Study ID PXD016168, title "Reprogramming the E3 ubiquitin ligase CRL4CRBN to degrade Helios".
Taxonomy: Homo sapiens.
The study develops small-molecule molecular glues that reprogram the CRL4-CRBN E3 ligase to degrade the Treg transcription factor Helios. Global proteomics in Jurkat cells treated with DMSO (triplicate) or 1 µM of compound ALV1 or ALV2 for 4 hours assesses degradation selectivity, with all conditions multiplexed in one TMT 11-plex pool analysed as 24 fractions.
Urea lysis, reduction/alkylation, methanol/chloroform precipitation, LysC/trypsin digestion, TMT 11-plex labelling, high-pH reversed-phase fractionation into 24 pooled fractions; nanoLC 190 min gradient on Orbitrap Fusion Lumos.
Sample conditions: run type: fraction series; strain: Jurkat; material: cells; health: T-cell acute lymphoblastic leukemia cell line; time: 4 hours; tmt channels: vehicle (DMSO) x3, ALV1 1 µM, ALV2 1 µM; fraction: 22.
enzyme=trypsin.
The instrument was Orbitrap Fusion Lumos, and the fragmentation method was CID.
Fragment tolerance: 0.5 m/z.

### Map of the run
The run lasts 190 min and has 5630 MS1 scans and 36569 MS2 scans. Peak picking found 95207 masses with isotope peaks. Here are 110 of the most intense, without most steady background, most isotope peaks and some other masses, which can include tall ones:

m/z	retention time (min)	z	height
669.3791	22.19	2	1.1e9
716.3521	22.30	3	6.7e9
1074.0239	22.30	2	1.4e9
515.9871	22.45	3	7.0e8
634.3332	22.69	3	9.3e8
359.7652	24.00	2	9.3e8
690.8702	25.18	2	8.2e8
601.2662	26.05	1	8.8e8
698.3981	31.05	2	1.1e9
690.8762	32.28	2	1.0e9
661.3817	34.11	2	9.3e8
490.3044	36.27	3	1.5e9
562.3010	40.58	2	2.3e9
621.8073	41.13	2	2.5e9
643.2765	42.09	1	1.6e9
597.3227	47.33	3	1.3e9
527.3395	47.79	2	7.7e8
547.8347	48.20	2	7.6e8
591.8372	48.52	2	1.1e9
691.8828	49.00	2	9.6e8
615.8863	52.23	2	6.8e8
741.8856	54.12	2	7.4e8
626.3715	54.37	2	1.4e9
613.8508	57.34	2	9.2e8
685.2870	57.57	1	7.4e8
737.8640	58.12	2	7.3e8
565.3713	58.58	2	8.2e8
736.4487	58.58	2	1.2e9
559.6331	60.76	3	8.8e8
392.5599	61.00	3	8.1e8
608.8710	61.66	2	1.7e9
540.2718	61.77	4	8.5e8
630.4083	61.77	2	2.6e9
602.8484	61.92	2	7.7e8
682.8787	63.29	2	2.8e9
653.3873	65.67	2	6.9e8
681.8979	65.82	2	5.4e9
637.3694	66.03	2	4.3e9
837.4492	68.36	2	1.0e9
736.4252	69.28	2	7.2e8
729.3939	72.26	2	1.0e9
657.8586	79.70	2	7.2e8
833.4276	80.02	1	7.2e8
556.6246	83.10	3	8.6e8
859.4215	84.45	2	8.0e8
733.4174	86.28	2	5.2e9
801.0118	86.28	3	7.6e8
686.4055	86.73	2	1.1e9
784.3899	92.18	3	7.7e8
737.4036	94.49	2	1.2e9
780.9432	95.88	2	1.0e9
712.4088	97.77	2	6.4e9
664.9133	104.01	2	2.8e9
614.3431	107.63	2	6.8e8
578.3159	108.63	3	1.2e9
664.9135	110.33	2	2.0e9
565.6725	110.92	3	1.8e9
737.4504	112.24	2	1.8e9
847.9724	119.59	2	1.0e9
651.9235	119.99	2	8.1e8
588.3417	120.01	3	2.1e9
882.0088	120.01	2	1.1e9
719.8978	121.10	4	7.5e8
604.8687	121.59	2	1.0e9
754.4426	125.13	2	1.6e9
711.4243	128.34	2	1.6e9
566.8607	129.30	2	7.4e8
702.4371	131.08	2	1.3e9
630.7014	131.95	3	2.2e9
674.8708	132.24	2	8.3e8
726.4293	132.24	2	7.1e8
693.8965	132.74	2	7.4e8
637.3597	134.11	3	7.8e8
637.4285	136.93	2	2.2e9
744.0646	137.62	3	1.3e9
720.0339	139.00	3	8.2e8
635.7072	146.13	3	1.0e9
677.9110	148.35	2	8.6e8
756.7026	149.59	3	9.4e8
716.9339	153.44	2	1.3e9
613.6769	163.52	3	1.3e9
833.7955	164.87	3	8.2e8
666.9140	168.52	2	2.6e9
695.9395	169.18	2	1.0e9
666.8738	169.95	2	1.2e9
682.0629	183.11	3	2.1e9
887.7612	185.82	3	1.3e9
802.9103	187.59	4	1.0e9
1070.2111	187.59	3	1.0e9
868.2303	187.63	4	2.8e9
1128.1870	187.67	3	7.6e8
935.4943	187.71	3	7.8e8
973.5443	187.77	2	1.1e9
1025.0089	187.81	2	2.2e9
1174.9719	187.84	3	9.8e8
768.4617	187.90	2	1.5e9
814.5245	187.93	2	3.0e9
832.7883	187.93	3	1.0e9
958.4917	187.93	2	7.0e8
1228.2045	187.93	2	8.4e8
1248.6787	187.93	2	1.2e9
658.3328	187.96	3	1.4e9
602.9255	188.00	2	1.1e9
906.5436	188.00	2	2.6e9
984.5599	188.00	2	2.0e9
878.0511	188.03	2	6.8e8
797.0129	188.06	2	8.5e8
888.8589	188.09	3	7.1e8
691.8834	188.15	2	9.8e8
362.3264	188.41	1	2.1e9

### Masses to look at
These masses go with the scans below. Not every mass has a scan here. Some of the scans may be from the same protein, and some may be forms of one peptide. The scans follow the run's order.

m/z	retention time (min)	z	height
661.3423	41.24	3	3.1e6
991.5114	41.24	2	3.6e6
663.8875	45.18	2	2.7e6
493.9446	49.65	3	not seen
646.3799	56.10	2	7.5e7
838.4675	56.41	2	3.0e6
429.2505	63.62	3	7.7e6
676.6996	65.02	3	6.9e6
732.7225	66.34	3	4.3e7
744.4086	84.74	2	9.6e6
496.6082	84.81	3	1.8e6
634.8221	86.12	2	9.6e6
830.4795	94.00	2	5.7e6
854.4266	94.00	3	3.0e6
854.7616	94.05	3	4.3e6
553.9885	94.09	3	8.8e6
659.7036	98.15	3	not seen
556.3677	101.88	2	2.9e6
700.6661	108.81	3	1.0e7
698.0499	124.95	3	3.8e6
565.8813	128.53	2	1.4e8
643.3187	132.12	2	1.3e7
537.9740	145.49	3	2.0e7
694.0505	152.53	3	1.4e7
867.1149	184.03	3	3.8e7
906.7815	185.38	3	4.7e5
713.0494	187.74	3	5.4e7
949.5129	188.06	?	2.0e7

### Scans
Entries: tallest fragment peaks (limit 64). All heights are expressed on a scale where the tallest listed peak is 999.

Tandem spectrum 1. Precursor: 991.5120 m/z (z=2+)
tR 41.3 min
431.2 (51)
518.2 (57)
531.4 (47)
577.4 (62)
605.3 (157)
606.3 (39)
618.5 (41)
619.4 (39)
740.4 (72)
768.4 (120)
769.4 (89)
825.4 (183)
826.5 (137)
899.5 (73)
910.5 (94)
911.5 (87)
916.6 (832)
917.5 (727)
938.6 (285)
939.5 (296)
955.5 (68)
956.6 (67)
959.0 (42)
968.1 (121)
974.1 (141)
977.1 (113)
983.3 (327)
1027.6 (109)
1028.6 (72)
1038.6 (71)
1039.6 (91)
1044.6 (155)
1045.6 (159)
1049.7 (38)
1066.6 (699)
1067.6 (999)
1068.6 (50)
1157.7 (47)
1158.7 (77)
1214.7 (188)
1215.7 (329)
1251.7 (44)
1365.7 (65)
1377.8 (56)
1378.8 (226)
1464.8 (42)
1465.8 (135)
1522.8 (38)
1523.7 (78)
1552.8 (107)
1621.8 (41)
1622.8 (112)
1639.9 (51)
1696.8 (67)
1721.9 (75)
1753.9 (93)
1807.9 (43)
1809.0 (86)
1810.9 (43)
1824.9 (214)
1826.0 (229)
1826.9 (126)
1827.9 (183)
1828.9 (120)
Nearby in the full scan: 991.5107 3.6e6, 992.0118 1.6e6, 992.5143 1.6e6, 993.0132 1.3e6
Ion assignments: 531.4 is y5, 618.5 is y6, 916.6 is y9, 1044.6 is y10, 1157.7 is y11, 1214.7 is y12, 1377.8 is y13, 1464.8 is y14, 431.2 is b3, 518.2 is b4, 605.3 is b5, 768.4 is b6, 825.4 is b7, 938.6 is b8, 1066.6 is b9, 1522.8 is b14, 1807.9 is b17, 899.5 is y9-NH3, 1027.6 is y10-NH3, 1049.7 is b9-NH3, 577.4 is a5, 740.4 is a6, 910.5 is a8, 1038.6 is a9, 606.3 is b5 M+1, 1028.6 is y10-NH3 M+1
Shortlist:
  (+229.16)-GGSSSYGLQPSNSAVVSR (99%)

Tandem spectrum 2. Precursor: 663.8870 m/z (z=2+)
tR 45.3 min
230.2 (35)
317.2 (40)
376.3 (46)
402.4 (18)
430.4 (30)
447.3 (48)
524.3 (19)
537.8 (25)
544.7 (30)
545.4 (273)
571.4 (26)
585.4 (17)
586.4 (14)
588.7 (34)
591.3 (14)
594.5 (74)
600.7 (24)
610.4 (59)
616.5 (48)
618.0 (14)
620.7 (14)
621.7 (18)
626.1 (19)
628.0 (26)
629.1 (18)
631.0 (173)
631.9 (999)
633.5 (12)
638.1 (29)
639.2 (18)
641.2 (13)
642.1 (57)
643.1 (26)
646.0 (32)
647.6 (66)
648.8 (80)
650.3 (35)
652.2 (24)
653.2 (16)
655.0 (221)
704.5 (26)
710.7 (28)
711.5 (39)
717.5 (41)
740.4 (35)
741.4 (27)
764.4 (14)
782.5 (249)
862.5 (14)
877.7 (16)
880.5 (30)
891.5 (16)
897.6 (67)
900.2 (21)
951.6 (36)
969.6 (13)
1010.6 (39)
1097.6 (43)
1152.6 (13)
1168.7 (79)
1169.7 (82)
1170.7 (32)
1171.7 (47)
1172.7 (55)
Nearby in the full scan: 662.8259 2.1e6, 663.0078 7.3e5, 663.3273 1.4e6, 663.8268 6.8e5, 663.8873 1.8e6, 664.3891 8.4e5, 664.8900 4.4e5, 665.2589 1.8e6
Ion assignments: 376.3 is y1, 447.3 is y2, 610.4 is y3, 711.5 is y4, 782.5 is y5, 897.6 is y6, 1010.6 is y7, 317.2 is b1, 545.4 is b3, 616.5 is b4, 717.5 is b5, 951.6 is b7, 862.5 is b6-H2O, 402.4 is a2, 655.0 is parent-H2O 2+
Shortlist:
  (+229.16)-SIDATYAK(+229.16) (99%)

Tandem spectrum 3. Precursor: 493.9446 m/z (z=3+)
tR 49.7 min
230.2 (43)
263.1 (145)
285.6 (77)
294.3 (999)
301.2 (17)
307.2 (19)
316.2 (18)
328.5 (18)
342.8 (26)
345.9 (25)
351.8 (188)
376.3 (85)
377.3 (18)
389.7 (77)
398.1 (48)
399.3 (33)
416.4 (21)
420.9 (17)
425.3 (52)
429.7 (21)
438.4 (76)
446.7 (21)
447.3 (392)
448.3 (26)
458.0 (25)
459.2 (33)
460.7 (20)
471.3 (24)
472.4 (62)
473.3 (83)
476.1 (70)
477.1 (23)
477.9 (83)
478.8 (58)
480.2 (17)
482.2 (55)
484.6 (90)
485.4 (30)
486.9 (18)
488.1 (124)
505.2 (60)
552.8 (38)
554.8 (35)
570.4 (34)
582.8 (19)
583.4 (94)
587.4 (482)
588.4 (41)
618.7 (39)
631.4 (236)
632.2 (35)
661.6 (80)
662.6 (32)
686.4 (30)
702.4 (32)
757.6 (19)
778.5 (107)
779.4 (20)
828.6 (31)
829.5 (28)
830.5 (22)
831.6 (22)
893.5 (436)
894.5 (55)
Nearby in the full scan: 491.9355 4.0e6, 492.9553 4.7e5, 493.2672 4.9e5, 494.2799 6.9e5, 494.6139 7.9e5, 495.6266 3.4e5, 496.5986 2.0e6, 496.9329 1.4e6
Ion assignments: 376.3 is y1, 587.4 is y3, 294.3 is y3 2+, 702.4 is y4, 351.8 is y4 2+, 425.3 is y5 2+, 631.4 is b4, 778.5 is b5, 389.7 is b5 2+, 893.5 is b6, 447.3 is b6 2+, 552.8 is b8 2+, 472.4 is y2-H2O, 473.3 is y2-NH3, 570.4 is y3-NH3, 485.4 is b3-H2O, 488.1 is parent-H2O 3+, 377.3 is y1 M+1, 588.4 is y3 M+1, 632.2 is b4 M+1, 779.4 is b5 M+1, 894.5 is b6 M+1
Shortlist:
  (+229.16)-VSSQFDPNK(+229.16) (98%)

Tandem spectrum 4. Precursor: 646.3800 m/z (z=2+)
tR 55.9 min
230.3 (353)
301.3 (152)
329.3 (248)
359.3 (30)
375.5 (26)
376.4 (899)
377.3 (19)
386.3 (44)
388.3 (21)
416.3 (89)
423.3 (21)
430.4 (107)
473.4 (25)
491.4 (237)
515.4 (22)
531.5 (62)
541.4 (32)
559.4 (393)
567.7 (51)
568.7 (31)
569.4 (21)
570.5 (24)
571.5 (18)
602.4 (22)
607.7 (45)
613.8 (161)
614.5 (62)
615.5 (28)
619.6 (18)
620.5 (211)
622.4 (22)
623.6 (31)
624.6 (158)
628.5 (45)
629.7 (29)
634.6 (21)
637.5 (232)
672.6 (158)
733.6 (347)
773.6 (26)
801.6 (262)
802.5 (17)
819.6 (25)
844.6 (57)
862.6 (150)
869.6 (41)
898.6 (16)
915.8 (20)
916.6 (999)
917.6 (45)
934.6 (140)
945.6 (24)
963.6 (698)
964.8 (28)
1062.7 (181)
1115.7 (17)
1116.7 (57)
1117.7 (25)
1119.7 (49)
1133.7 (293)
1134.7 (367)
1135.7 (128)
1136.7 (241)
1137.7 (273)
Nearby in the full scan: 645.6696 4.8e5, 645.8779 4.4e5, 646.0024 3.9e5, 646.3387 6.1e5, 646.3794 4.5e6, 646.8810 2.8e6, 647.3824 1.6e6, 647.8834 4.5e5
Ion assignments: 376.4 is y1, 491.4 is y2, 620.5 is y3, 733.6 is y4, 862.6 is y5, 963.6 is y6, 329.3 is b1, 430.4 is b2, 559.4 is b3, 672.6 is b4, 801.6 is b5, 916.6 is b6, 359.3 is y1-NH3, 602.4 is y3-H2O, 844.6 is y5-H2O, 945.6 is y6-H2O, 541.4 is b3-H2O, 898.6 is b6-H2O, 301.3 is a1, 531.5 is a3, 773.6 is a5, 637.5 is parent-H2O 2+, 377.3 is y1 M+1, 802.5 is b5 M+1, 917.6 is b6 M+1, 964.8 is y6 M+1
Shortlist:
  (+229.16)-VTELEDK(+229.16) (99%)

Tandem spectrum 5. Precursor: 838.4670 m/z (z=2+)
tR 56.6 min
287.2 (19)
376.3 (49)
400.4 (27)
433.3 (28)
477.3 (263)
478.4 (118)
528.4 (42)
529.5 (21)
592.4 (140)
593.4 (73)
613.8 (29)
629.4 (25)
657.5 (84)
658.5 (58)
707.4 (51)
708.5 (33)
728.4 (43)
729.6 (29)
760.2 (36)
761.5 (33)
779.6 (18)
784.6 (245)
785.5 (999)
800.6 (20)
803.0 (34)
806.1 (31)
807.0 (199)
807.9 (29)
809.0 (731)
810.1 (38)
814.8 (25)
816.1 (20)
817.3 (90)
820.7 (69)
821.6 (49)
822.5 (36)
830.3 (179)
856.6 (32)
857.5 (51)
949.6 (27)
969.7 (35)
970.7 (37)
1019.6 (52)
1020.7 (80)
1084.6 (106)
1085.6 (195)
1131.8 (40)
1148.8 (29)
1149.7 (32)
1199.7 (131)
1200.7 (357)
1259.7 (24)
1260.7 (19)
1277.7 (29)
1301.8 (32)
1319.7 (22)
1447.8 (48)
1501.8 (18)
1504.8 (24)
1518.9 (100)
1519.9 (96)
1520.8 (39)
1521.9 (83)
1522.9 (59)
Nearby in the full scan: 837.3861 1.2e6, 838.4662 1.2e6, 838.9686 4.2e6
Ion assignments: 376.3 is y1, 477.3 is y2, 592.4 is y3, 707.4 is y4, 1019.6 is y7, 1148.8 is y8, 287.2 is b1, 400.4 is b2, 528.4 is b3, 657.5 is b4, 728.4 is b5, 856.6 is b6, 969.7 is b7, 1084.6 is b8, 1199.7 is b9, 1259.7 is y9-NH3, 629.4 is a4, 593.4 is y3 M+1, 1260.7 is y9-NH3 M+1
Shortlist:
  (+229.16)-GLQEAQLDDTK(+229.16) (99%)

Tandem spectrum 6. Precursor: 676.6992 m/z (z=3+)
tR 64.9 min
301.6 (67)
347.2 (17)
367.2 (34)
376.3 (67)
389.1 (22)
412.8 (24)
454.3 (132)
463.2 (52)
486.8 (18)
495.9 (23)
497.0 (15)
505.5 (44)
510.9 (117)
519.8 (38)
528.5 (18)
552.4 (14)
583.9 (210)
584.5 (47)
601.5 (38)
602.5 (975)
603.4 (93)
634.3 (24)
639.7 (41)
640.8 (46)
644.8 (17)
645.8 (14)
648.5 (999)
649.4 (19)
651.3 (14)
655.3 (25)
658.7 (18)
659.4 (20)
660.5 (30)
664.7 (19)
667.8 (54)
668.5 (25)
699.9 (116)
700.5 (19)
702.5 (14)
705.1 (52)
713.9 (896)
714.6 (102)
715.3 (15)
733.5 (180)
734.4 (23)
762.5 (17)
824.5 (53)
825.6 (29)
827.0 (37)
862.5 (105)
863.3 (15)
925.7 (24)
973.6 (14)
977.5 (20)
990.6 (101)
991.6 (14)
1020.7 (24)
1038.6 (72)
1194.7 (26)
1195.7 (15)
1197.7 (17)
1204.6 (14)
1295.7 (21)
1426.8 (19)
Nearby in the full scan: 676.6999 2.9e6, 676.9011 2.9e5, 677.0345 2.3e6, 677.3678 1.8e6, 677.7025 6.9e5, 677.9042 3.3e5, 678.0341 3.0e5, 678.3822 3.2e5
Ion assignments: 376.3 is y1, 505.5 is y2, 602.5 is y3, 733.5 is y4, 367.2 is y4 2+, 862.5 is y5, 990.6 is y6, 495.9 is y6 2+, 659.4 is y9 2+, 824.5 is b5, 412.8 is b5 2+, 925.7 is b6, 463.2 is b6 2+, 1038.6 is b7, 519.8 is b7 2+, 583.9 is b8 2+, 1295.7 is b9, 648.5 is b9 2+, 1426.8 is b10, 713.9 is b10 2+, 827.0 is b12 2+, 1020.7 is b7-H2O, 510.9 is b7-H2O 2+, 454.3 is a2 or b6-H2O 2+, 603.4 is y3 M+1, 734.4 is y4 M+1, 825.6 is b5 M+1, 863.3 is y5 M+1, 991.6 is y6 M+1
Shortlist:
  (+229.16)-DHQTITIQEMPEK(+229.16) (99%)

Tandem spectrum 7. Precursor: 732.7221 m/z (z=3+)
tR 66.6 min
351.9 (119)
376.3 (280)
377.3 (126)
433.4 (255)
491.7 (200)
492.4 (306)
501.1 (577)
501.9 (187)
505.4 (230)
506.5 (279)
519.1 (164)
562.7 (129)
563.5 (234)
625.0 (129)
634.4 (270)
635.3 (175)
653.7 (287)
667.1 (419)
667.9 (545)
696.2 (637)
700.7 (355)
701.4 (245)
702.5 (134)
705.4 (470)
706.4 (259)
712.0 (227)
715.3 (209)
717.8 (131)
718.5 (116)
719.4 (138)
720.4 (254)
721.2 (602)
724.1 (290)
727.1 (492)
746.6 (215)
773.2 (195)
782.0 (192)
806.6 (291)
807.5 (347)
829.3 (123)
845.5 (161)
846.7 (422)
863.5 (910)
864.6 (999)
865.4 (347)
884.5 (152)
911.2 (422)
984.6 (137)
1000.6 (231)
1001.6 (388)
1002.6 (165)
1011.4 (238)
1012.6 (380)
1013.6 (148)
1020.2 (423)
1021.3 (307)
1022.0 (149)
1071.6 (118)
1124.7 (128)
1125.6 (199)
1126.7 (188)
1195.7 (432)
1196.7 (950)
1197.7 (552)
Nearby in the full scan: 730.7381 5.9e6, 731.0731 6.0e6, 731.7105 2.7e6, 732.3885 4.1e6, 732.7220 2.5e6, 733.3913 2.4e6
Ion assignments: -
Shortlist: no reliable match

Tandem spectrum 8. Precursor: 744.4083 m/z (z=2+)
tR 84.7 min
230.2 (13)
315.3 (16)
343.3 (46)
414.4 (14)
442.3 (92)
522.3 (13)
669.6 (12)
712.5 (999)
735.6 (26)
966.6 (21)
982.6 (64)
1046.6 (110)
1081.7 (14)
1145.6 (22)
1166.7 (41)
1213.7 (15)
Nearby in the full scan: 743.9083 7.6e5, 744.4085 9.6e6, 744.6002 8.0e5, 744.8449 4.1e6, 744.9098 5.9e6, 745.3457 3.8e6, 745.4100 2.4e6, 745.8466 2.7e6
Ion assignments: 522.3 is y4, 1046.6 is y9, 1145.6 is y10, 343.3 is b1, 442.3 is b2, 966.6 is b7, 1166.7 is b9, 315.3 is a1, 414.4 is a2, 735.6 is parent-H2O 2+
Shortlist:
  (+229.16)-LVPGLQEAEM(+15.99)R (90%)

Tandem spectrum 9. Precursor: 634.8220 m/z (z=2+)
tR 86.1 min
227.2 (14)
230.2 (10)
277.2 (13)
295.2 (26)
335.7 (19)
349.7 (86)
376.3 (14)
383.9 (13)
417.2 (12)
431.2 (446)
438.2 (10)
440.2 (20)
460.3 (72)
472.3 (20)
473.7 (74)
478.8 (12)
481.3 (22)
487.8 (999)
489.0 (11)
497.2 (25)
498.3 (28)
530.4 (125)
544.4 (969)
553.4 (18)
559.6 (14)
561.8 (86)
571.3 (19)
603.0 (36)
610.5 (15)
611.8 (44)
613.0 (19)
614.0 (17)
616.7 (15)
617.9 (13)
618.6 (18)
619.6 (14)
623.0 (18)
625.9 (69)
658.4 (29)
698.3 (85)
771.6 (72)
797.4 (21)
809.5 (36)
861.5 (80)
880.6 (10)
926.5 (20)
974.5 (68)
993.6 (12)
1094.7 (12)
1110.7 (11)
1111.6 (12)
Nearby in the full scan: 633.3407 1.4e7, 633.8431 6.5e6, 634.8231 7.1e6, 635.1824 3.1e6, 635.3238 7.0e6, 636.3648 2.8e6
Ion assignments: 295.2 is y2, 809.5 is y6, 460.3 is b2, 698.3 is b4, 349.7 is b4 2+, 861.5 is b5, 431.2 is b5 2+, 974.5 is b6, 487.8 is b6 2+, 544.4 is b7 2+, 625.9 is parent-H2O 2+
Shortlist:
  (+229.16)-DDTHYLLY (99%)

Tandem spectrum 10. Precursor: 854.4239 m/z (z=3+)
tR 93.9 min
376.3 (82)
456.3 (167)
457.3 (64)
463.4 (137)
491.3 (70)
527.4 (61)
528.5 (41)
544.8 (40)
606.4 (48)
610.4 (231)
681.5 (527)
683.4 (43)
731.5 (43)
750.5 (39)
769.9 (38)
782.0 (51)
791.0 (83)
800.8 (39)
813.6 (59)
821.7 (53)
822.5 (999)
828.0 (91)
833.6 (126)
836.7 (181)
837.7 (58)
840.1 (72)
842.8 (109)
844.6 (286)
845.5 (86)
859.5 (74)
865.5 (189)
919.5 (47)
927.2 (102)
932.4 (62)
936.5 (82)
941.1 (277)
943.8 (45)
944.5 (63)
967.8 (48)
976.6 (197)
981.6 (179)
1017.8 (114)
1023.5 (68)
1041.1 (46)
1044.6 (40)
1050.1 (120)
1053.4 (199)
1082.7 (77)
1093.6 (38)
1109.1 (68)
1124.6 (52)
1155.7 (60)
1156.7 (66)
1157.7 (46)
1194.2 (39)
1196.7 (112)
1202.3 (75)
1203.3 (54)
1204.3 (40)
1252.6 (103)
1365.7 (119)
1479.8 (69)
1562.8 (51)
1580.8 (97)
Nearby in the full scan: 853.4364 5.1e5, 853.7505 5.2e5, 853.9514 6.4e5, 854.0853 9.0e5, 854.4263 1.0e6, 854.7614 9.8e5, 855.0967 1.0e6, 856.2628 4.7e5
Ion assignments: 376.3 is y1, 463.4 is y2, 610.4 is y3, 681.5 is y4, 844.6 is y5, 981.6 is y6, 491.3 is y6 2+, 1082.7 is y7, 1196.7 is y8, 769.9 is y11 2+, 813.6 is y12 2+, 1109.1 is y18 2+, 606.4 is b3, 750.5 is b5, 865.5 is b6, 936.5 is b7, 1023.5 is b8, 1124.6 is b9, 1252.6 is b10, 1365.7 is b11, 683.4 is b11 2+, 1479.8 is b12, 1580.8 is b13, 791.0 is b13 2+, 859.5 is b14 2+, 976.6 is b16 2+, 1050.1 is b17 2+, 1093.6 is b18 2+, 840.1 is y13-H2O 2+, 919.5 is b7-NH3, 731.5 is b12-H2O 2+, 1562.8 is b13-H2O, 782.0 is b13-H2O 2+, 1041.1 is b17-H2O 2+, 941.1 is b15 2+ or y15-H2O 2+, 845.5 is y5 M+1
Shortlist:
  (+229.16)-DFNGSDASTQLNTHYAFSK(+229.16) (99%)

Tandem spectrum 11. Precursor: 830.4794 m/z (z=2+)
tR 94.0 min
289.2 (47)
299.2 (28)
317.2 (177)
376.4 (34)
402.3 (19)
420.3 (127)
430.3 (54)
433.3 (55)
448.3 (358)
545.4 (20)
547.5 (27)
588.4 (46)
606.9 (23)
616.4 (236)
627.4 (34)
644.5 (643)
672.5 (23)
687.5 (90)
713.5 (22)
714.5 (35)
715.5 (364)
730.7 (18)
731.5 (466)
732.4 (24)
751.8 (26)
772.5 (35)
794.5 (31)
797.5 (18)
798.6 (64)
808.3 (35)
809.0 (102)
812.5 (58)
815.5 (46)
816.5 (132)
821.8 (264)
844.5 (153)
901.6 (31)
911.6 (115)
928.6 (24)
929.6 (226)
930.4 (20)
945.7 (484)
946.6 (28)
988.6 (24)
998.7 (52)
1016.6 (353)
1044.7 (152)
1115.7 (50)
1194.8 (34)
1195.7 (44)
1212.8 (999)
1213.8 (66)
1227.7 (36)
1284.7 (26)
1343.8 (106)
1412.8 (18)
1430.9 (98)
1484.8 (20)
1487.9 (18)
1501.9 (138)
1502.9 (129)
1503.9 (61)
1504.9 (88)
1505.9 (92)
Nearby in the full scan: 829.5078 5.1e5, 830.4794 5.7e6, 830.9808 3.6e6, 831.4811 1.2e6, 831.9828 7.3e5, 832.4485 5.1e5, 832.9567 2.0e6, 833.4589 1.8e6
Ion assignments: 376.4 is y1, 433.3 is y2, 547.5 is y3, 644.5 is y4, 731.5 is y5, 844.5 is y6, 945.7 is y7, 1044.7 is y8, 1115.7 is y9, 1212.8 is y10, 606.9 is y10 2+, 1343.8 is y11, 672.5 is y11 2+, 317.2 is b1, 448.3 is b2, 545.4 is b3, 616.4 is b4, 715.5 is b5, 816.5 is b6, 929.6 is b7, 1016.6 is b8, 1227.7 is b10, 1284.7 is b11, 627.4 is y4-NH3, 713.5 is y5-H2O, 714.5 is y5-NH3, 928.6 is y7-NH3, 1194.8 is y10-H2O, 1195.7 is y10-NH3, 430.3 is b2-H2O, 798.6 is b6-H2O, 911.6 is b7-H2O, 998.7 is b8-H2O, 289.2 is a1, 420.3 is a2, 588.4 is a4, 687.5 is a5, 901.6 is a7, 988.6 is a8, 821.8 is parent-H2O 2+, 732.4 is y5 M+1, 930.4 is b7 M+1, 946.6 is y7 M+1, 1213.8 is y10 M+1
Shortlist:
  (+229.16)-SMPAVTLSPNGK(+229.16) (99%)

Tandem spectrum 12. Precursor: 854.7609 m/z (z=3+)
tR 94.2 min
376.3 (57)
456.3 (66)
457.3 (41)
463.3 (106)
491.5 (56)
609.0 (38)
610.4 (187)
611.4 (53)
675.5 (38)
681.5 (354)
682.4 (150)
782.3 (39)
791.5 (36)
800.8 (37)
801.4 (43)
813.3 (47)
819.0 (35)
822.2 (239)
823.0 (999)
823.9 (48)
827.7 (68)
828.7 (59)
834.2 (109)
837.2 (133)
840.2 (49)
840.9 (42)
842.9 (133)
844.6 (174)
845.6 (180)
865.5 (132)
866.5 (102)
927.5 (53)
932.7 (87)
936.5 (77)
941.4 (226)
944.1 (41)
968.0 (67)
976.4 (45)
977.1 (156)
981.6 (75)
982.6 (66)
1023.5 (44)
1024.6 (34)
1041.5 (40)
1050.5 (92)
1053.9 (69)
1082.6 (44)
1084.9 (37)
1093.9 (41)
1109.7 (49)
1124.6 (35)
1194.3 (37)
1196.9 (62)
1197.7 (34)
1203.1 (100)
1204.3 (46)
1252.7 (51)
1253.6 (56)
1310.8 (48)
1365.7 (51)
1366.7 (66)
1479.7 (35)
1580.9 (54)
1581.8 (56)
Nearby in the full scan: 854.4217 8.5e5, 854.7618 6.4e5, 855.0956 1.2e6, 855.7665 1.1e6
Ion assignments: 376.3 is y1, 463.3 is y2, 610.4 is y3, 681.5 is y4, 844.6 is y5, 981.6 is y6, 491.5 is y6 2+, 1082.6 is y7, 865.5 is b6, 936.5 is b7, 1023.5 is b8, 1124.6 is b9, 1252.7 is b10, 1365.7 is b11, 1479.7 is b12, 1580.9 is b13, 611.4 is y3 M+1, 682.4 is y4 M+1, 1024.6 is b8 M+1, 1581.8 is b13 M+1
Shortlist:
  (+229.16)-DFNGSDASTQLNTHYAFSK(+229.16) isolated at M+1 (65%)
  (+229.16)-DFNGSDASTQLN(+0.98)THYAFSK(+229.16) (25%)
  (+229.16)-DFN(+0.98)GSDASTQLNTHYAFSK(+229.16) (5%)
Deamidation and a 13C precursor both add about 1 Da.

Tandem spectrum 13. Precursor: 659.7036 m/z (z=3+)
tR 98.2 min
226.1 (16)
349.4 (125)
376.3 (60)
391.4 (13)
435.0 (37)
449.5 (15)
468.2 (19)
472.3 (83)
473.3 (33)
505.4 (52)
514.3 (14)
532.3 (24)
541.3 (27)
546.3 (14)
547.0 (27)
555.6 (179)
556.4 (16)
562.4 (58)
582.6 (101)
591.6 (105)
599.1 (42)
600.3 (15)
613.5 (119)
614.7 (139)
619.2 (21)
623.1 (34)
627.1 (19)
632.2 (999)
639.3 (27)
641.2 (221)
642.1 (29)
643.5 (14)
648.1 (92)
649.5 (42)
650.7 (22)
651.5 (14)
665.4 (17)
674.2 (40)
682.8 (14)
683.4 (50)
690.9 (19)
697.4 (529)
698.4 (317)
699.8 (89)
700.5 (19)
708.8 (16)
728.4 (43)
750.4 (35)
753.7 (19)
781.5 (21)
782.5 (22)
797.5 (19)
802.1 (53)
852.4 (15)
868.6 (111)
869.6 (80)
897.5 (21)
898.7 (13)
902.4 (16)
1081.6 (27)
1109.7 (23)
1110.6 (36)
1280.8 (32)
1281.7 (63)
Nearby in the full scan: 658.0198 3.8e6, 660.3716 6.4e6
Ion assignments: 472.3 is y4, 697.4 is y6, 349.4 is y6 2+, 897.5 is y8, 1109.7 is y10, 555.6 is y10 2+, 599.1 is y11 2+, 613.5 is b4, 781.5 is b6, 868.6 is b7, 591.6 is b10 2+, 1280.8 is b11, 641.2 is b11 2+, 802.1 is b14 2+, 582.6 is b10-H2O 2+, 632.2 is b11-H2O 2+, 473.3 is y4 M+1, 869.6 is b7 M+1, 898.7 is y8 M+1
Shortlist:
  (+229.16)-GVQVPASPDTVPQPSLR (99%)

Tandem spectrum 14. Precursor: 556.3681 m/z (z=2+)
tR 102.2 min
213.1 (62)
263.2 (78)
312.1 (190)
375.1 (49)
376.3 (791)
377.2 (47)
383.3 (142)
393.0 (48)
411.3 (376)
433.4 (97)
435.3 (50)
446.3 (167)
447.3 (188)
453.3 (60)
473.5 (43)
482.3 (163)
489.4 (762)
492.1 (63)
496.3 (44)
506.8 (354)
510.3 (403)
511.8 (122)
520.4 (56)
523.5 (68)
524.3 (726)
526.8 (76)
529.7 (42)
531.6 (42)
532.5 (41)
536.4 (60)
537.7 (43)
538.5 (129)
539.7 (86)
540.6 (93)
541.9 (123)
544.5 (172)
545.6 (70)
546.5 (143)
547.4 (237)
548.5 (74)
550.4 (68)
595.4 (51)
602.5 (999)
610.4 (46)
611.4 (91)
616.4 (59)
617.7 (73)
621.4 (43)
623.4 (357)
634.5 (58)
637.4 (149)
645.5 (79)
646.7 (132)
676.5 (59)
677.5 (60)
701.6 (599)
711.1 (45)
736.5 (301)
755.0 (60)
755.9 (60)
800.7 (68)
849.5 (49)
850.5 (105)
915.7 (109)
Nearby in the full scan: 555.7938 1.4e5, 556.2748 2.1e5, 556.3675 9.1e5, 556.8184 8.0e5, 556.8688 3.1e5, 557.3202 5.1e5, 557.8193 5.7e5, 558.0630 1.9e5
Ion assignments: 376.3 is y1, 489.4 is y2, 602.5 is y3, 701.6 is y4, 800.7 is y5, 915.7 is y6, 506.8 is y7 2+, 312.1 is b3, 411.3 is b4, 510.3 is b5, 623.4 is b6, 736.5 is b7, 383.3 is a4, 595.4 is a6, 547.4 is parent-H2O 2+, 377.2 is y1 M+1
Shortlist:
  VPDVVLIK(+229.16) (99%)

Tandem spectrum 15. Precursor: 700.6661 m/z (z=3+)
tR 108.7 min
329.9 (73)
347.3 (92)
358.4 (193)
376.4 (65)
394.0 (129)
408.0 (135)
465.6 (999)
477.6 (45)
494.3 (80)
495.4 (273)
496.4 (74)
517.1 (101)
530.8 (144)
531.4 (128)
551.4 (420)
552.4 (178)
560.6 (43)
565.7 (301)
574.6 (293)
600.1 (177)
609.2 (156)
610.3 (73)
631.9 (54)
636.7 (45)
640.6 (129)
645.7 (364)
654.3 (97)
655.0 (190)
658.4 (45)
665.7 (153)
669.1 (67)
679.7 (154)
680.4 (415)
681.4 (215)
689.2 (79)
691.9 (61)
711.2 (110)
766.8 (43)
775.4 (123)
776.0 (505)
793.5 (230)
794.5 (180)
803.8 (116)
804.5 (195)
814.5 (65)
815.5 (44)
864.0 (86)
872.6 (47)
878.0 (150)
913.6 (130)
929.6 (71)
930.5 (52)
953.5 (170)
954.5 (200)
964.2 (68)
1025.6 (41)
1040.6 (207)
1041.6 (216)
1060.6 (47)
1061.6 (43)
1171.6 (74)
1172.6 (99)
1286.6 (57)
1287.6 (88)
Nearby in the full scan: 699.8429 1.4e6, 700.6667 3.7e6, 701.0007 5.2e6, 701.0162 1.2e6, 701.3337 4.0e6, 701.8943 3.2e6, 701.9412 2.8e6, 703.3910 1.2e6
Ion assignments: 347.3 is y3, 494.3 is y4, 551.4 is y5, 680.4 is y6, 793.5 is y7, 953.5 is y8, 1040.6 is y9, 1171.6 is y10, 1286.6 is y11, 495.4 is b2, 658.4 is b3, 329.9 is b3 2+, 814.5 is b5, 408.0 is b5 2+, 929.6 is b6, 465.6 is b6 2+, 1060.6 is b7, 530.8 is b7 2+, 574.6 is b8 2+, 654.3 is b9 2+, 711.2 is b10 2+, 775.4 is b11 2+, 645.7 is b9-H2O 2+, 954.5 is b15-H2O 2+, 358.4 is b1 or b4 2+, 803.8 is b12 2+ or y14 2+, 496.4 is b2 M+1, 552.4 is y5 M+1, 681.4 is y6 M+1, 930.5 is b6 M+1
Shortlist:
  (+229.16)-QHYGVDMSC(+57.02)LEGFATR (99%)

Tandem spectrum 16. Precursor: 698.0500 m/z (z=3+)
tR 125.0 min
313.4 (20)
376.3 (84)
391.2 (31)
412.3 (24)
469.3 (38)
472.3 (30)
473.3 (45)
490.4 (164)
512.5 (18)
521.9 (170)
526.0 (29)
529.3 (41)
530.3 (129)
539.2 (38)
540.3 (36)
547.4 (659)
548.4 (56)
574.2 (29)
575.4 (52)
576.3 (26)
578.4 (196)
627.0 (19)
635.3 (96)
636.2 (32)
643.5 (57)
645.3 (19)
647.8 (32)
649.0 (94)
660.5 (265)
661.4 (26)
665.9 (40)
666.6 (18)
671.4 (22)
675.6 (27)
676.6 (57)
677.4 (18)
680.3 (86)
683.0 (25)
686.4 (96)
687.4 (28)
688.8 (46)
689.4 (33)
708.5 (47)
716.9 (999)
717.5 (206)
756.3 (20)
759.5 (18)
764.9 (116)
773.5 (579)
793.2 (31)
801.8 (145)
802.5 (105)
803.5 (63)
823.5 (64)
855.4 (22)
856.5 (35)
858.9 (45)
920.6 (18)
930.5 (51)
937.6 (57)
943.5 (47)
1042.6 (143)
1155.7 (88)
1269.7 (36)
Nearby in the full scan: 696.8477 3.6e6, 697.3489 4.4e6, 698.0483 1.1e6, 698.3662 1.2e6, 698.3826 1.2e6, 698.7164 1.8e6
Ion assignments: 376.3 is y1, 490.4 is y2, 547.4 is y3, 660.5 is y4, 823.5 is y5, 412.3 is y5 2+, 937.6 is y6, 469.3 is y6 2+, 526.0 is y7 2+, 575.4 is y8 2+, 717.5 is b5, 943.5 is b7, 1042.6 is b8, 521.9 is b8 2+, 1155.7 is b9, 578.4 is b9 2+, 1269.7 is b10, 635.3 is b10 2+, 716.9 is b11 2+, 773.5 is b12 2+, 801.8 is b13 2+, 858.9 is b14 2+, 473.3 is y2-NH3, 530.3 is y3-NH3, 643.5 is y4-NH3, 689.4 is a5, 548.4 is y3 M+1, 661.4 is y4 M+1
Shortlist:
  (+229.16)-PTDSSPEVINYLGNK(+229.16) (99%)

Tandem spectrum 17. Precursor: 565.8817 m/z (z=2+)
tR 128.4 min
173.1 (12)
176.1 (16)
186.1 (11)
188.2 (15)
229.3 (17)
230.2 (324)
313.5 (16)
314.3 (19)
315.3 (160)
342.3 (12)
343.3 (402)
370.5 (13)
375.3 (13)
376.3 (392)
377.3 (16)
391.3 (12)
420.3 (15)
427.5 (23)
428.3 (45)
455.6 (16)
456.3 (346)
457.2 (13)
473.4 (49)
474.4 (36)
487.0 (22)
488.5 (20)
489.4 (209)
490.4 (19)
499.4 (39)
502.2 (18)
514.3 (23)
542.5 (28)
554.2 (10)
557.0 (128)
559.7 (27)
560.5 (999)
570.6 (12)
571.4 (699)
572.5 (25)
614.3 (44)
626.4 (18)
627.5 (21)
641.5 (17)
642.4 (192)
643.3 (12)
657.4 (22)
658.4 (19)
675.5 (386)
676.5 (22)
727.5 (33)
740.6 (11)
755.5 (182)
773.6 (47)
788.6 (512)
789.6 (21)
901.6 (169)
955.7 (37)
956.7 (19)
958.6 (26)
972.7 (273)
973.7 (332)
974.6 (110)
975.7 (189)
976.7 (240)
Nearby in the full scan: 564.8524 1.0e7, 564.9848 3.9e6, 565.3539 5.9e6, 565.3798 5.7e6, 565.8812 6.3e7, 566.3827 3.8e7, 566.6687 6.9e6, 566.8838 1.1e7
Ion assignments: -
Shortlist: no reliable match

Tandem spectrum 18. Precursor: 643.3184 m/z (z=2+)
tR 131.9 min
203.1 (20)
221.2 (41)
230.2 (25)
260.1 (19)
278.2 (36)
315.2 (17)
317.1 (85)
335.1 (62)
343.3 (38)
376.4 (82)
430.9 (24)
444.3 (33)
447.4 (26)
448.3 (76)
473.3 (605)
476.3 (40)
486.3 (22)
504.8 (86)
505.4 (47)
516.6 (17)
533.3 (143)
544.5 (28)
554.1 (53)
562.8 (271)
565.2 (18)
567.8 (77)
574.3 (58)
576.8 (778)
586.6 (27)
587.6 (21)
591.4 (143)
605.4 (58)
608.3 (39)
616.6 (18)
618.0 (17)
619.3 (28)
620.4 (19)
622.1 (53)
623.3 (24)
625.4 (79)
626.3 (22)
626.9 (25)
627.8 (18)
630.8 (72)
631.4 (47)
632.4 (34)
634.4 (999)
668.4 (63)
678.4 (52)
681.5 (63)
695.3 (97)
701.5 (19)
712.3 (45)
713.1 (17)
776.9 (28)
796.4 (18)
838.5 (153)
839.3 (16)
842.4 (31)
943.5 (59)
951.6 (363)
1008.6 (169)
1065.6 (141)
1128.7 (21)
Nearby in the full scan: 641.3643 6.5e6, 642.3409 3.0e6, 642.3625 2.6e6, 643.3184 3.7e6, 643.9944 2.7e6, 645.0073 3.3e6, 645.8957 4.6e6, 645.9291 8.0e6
Ion assignments: 221.2 is y2, 278.2 is y3, 335.1 is y4, 448.3 is y5, 608.3 is y6, 695.3 is y7, 842.4 is y8, 943.5 is y9, 343.3 is b1, 444.3 is b2, 591.4 is b3, 678.4 is b4, 838.5 is b5, 951.6 is b6, 1008.6 is b7, 1065.6 is b8, 203.1 is y2-H2O, 317.1 is y4-H2O, 634.4 is parent-H2O 2+, 839.3 is b5 M+1
Shortlist:
  (+229.16)-LTFSC(+57.02)LGGSD (99%)

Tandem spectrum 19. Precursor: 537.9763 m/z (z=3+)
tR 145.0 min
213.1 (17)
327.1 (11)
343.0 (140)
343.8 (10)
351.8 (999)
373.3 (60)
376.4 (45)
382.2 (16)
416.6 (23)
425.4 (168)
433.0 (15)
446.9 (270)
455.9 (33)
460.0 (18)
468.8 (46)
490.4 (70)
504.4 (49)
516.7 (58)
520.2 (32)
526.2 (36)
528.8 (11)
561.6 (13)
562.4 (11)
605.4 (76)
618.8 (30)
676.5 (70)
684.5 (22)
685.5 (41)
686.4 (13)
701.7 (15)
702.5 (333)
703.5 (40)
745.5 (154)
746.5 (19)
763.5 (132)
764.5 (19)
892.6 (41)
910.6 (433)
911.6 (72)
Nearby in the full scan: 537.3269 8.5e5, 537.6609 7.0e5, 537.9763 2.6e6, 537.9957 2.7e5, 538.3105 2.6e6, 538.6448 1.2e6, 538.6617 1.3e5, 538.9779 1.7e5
Ion assignments: 376.4 is y1, 490.4 is y2, 605.4 is y3, 702.5 is y4, 351.8 is y4 2+, 425.4 is y5 2+, 468.8 is y6 2+, 676.5 is b4, 763.5 is b5, 910.6 is b6, 455.9 is b6 2+, 504.4 is b7 2+, 618.8 is b9 2+, 684.5 is y4-H2O, 685.5 is y4-NH3, 745.5 is b5-H2O, 373.3 is b5-H2O 2+, 892.6 is b6-H2O, 446.9 is b6-H2O 2+, 686.4 is y4-NH3 M+1, 703.5 is y4 M+1, 746.5 is b5-H2O M+1, 764.5 is b5 M+1, 911.6 is b6 M+1
Shortlist:
  (+229.16)-IYGISFPDNK(+229.16) (99%)

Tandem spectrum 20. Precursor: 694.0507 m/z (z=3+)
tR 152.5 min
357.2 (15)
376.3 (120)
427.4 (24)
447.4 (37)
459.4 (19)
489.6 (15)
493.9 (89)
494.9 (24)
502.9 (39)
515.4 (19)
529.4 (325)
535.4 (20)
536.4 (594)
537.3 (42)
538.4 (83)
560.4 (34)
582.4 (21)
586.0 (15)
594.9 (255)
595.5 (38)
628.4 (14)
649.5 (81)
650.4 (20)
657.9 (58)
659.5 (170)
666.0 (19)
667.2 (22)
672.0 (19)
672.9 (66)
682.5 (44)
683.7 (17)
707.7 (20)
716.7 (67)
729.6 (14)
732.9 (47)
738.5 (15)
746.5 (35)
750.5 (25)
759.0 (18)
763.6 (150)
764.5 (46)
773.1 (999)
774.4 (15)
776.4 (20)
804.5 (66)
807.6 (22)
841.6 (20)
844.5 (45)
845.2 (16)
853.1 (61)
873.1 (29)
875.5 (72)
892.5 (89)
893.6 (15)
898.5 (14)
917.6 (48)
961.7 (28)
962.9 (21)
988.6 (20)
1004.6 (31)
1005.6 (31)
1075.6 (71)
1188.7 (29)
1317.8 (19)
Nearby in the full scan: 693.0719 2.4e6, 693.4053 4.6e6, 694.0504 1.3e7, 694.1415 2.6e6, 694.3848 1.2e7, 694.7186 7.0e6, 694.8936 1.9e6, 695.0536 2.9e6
Ion assignments: 376.3 is y1, 536.4 is y2, 649.5 is y3, 763.6 is y4, 892.5 is y5, 1005.6 is y6, 582.4 is y8 2+, 804.5 is b6, 917.6 is b7, 1004.6 is b8, 502.9 is b8 2+, 1075.6 is b9, 538.4 is b9 2+, 1188.7 is b10, 594.9 is b10 2+, 1317.8 is b11, 659.5 is b11 2+, 716.7 is b12 2+, 773.1 is b13 2+, 853.1 is b14 2+, 746.5 is y4-NH3, 875.5 is y5-NH3, 493.9 is b8-H2O 2+, 529.4 is b9-H2O 2+, 537.3 is y2 M+1, 764.5 is y4 M+1, 893.6 is y5 M+1
Shortlist:
  (+229.16)-AVSSTELSALENIC(+57.02)K(+229.16) (99%)

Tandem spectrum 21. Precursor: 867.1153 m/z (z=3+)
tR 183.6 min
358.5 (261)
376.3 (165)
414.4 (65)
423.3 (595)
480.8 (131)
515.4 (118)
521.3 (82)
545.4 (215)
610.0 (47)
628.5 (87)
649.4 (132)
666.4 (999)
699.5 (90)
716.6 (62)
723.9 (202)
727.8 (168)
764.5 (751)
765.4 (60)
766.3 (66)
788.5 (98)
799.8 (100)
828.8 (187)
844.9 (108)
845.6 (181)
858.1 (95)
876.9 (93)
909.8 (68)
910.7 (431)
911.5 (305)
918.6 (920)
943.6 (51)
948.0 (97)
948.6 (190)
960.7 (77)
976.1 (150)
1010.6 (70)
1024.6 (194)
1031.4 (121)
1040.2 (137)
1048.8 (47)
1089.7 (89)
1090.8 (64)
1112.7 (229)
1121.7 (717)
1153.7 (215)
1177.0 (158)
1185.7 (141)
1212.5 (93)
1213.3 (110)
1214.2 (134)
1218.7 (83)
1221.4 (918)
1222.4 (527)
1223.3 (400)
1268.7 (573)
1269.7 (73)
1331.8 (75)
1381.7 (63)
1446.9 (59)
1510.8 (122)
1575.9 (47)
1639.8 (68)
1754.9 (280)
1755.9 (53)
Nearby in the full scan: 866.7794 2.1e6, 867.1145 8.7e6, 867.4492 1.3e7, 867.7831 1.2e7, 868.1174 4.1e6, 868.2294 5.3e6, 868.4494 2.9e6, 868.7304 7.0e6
Ion assignments: 376.3 is y1, 716.6 is y4, 845.6 is y5, 423.3 is y5 2+, 960.7 is y6, 480.8 is y6 2+, 1089.7 is y7, 545.4 is y7 2+, 1218.7 is y8, 610.0 is y8 2+, 1331.8 is y9, 666.4 is y9 2+, 1446.9 is y10, 723.9 is y10 2+, 1575.9 is y11, 788.5 is y11 2+, 844.9 is y12 2+, 918.6 is y13 2+, 976.1 is y14 2+, 1040.2 is y15 2+, 1121.7 is y16 2+, 521.3 is b2, 649.4 is b3, 764.5 is b4, 1024.6 is b6, 1153.7 is b7, 1268.7 is b8, 1381.7 is b9, 1510.8 is b10, 1639.8 is b11, 1754.9 is b12, 515.4 is y2-NH3, 628.5 is y3-NH3, 699.5 is y4-NH3, 943.6 is y6-NH3, 1112.7 is b16 2+ or y16-H2O 2+, 765.4 is b4 M+1, 1090.8 is y7 M+1, 1269.7 is b8 M+1, 1755.9 is b12 M+1
Shortlist:
  (+229.16)-QYQDFLEDLEEDEAIRK(+229.16) (99%)

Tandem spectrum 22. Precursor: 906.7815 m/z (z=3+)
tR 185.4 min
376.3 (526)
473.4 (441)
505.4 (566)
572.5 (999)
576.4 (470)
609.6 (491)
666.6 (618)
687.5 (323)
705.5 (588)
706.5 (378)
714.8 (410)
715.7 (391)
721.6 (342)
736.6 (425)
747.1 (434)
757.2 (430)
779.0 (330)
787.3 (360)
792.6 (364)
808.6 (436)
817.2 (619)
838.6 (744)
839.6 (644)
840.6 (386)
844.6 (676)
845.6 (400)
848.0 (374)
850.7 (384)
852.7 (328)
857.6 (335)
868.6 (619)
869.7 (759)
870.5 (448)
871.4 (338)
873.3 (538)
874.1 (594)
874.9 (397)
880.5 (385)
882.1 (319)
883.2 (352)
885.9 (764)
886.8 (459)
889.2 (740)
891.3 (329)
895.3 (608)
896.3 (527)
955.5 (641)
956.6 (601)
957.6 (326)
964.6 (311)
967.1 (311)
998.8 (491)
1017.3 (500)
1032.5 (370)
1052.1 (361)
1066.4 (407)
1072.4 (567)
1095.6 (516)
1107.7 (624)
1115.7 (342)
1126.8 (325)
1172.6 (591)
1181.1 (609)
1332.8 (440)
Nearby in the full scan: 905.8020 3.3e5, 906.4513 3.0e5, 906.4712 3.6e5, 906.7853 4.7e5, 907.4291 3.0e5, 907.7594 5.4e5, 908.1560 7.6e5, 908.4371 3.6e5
Ion assignments: 376.3 is y1, 505.4 is y2, 576.4 is y3, 705.5 is y4, 868.6 is y5, 955.5 is y6, 1052.1 is y16 2+, 666.6 is b10 2+, 882.1 is b14 2+
Shortlist:
  (+229.16)-QEGAC(+57.02)C(+57.02)LGLLC(+57.02)ASLSYEAEK(+229.16) isolated at M+1 (55%)
  (+229.16)-Q(+0.98)EGAC(+57.02)C(+57.02)LGLLC(+57.02)ASLSYEAEK(+229.16) (30%)
Deamidation and a 13C precursor both add about 1 Da.

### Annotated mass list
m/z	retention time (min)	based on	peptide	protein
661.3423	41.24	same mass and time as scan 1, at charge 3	(+229.16)-GGSSSYGLQPSNSAVVSR	SMG1 (or a close relative)
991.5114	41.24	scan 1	(+229.16)-GGSSSYGLQPSNSAVVSR	SMG1 (or a close relative)
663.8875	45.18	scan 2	(+229.16)-SIDATYAK(+229.16)	MCM3
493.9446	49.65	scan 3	(+229.16)-VSSQFDPNK(+229.16)	EXOSC10
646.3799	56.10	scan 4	(+229.16)-VTELEDK(+229.16)	EXOSC10
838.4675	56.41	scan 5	(+229.16)-GLQEAQLDDTK(+229.16)	FYCO1
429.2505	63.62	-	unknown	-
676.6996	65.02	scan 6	(+229.16)-DHQTITIQEMPEK(+229.16)	MCM3
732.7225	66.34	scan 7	unknown	-
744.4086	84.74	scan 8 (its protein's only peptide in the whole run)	(+229.16)-LVPGLQEAEM(+15.99)R	PCGF3 (rests on one peptide)
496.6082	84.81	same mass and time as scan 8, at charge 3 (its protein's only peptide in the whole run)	(+229.16)-LVPGLQEAEM(+15.99)R	PCGF3 (rests on one peptide)
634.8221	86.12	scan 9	(+229.16)-DDTHYLLY	EXOSC10
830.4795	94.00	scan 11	(+229.16)-SMPAVTLSPNGK(+229.16)	CDC40
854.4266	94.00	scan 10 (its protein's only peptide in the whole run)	(+229.16)-DFNGSDASTQLNTHYAFSK(+229.16)	ANKRD12 (rests on one peptide)
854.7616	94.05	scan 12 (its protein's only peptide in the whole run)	(+229.16)-DFNGSDASTQLNTHYAFSK(+229.16) isolated at M+1 (uncertain)	ANKRD12 (rests on one peptide)
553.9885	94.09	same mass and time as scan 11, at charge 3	(+229.16)-SMPAVTLSPNGK(+229.16)	CDC40
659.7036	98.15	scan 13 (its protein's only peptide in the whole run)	(+229.16)-GVQVPASPDTVPQPSLR	JADE3 (rests on one peptide)
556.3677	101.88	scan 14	VPDVVLIK(+229.16)	NMD3
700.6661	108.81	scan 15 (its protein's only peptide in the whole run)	(+229.16)-QHYGVDMSC(+57.02)LEGFATR	PRMT6 (rests on one peptide)
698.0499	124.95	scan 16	(+229.16)-PTDSSPEVINYLGNK(+229.16)	SMG1
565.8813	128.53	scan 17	unknown	-
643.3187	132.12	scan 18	(+229.16)-LTFSC(+57.02)LGGSD	PTGES3
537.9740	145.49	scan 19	(+229.16)-IYGISFPDNK(+229.16)	TARS3
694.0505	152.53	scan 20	(+229.16)-AVSSTELSALENIC(+57.02)K(+229.16)	TARS3
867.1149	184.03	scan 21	(+229.16)-QYQDFLEDLEEDEAIRK(+229.16)	NMD3
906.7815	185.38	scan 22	(+229.16)-QEGAC(+57.02)C(+57.02)LGLLC(+57.02)ASLSYEAEK(+229.16) isolated at M+1 (uncertain)	SMG1
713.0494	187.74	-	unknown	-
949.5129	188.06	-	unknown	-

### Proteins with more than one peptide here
- Scans 1, 16 and 22: 3 peptides of Serine/threonine-protein kinase SMG1 (SMG1, Q96Q15). These scans cover residues 51-68, 212-231 and 1175-1189 of its 3661 residues. 1 of the peptides could also come from a close relative.
- Scans 2 and 6: 2 peptides of DNA replication licensing factor MCM3 (MCM3, P25205). These scans cover residues 86-93 and 195-207 of its 808 residues.
- Scans 3, 4 and 9: 3 peptides of Exosome complex component 10 (EXOSC10, Q01780). These scans cover residues 103-109, 439-446 and 836-844 of its 885 residues.
- Scans 14 and 21: 2 peptides of 60S ribosomal export protein NMD3 (NMD3, Q96D46). These scans cover residues 398-405 and 438-454 of its 503 residues.
- Scans 19 and 20: 2 peptides of Threonine--tRNA ligase 2, cytoplasmic (TARS3, A2RTX5). These scans cover residues 272-286 and 376-385 of its 802 residues.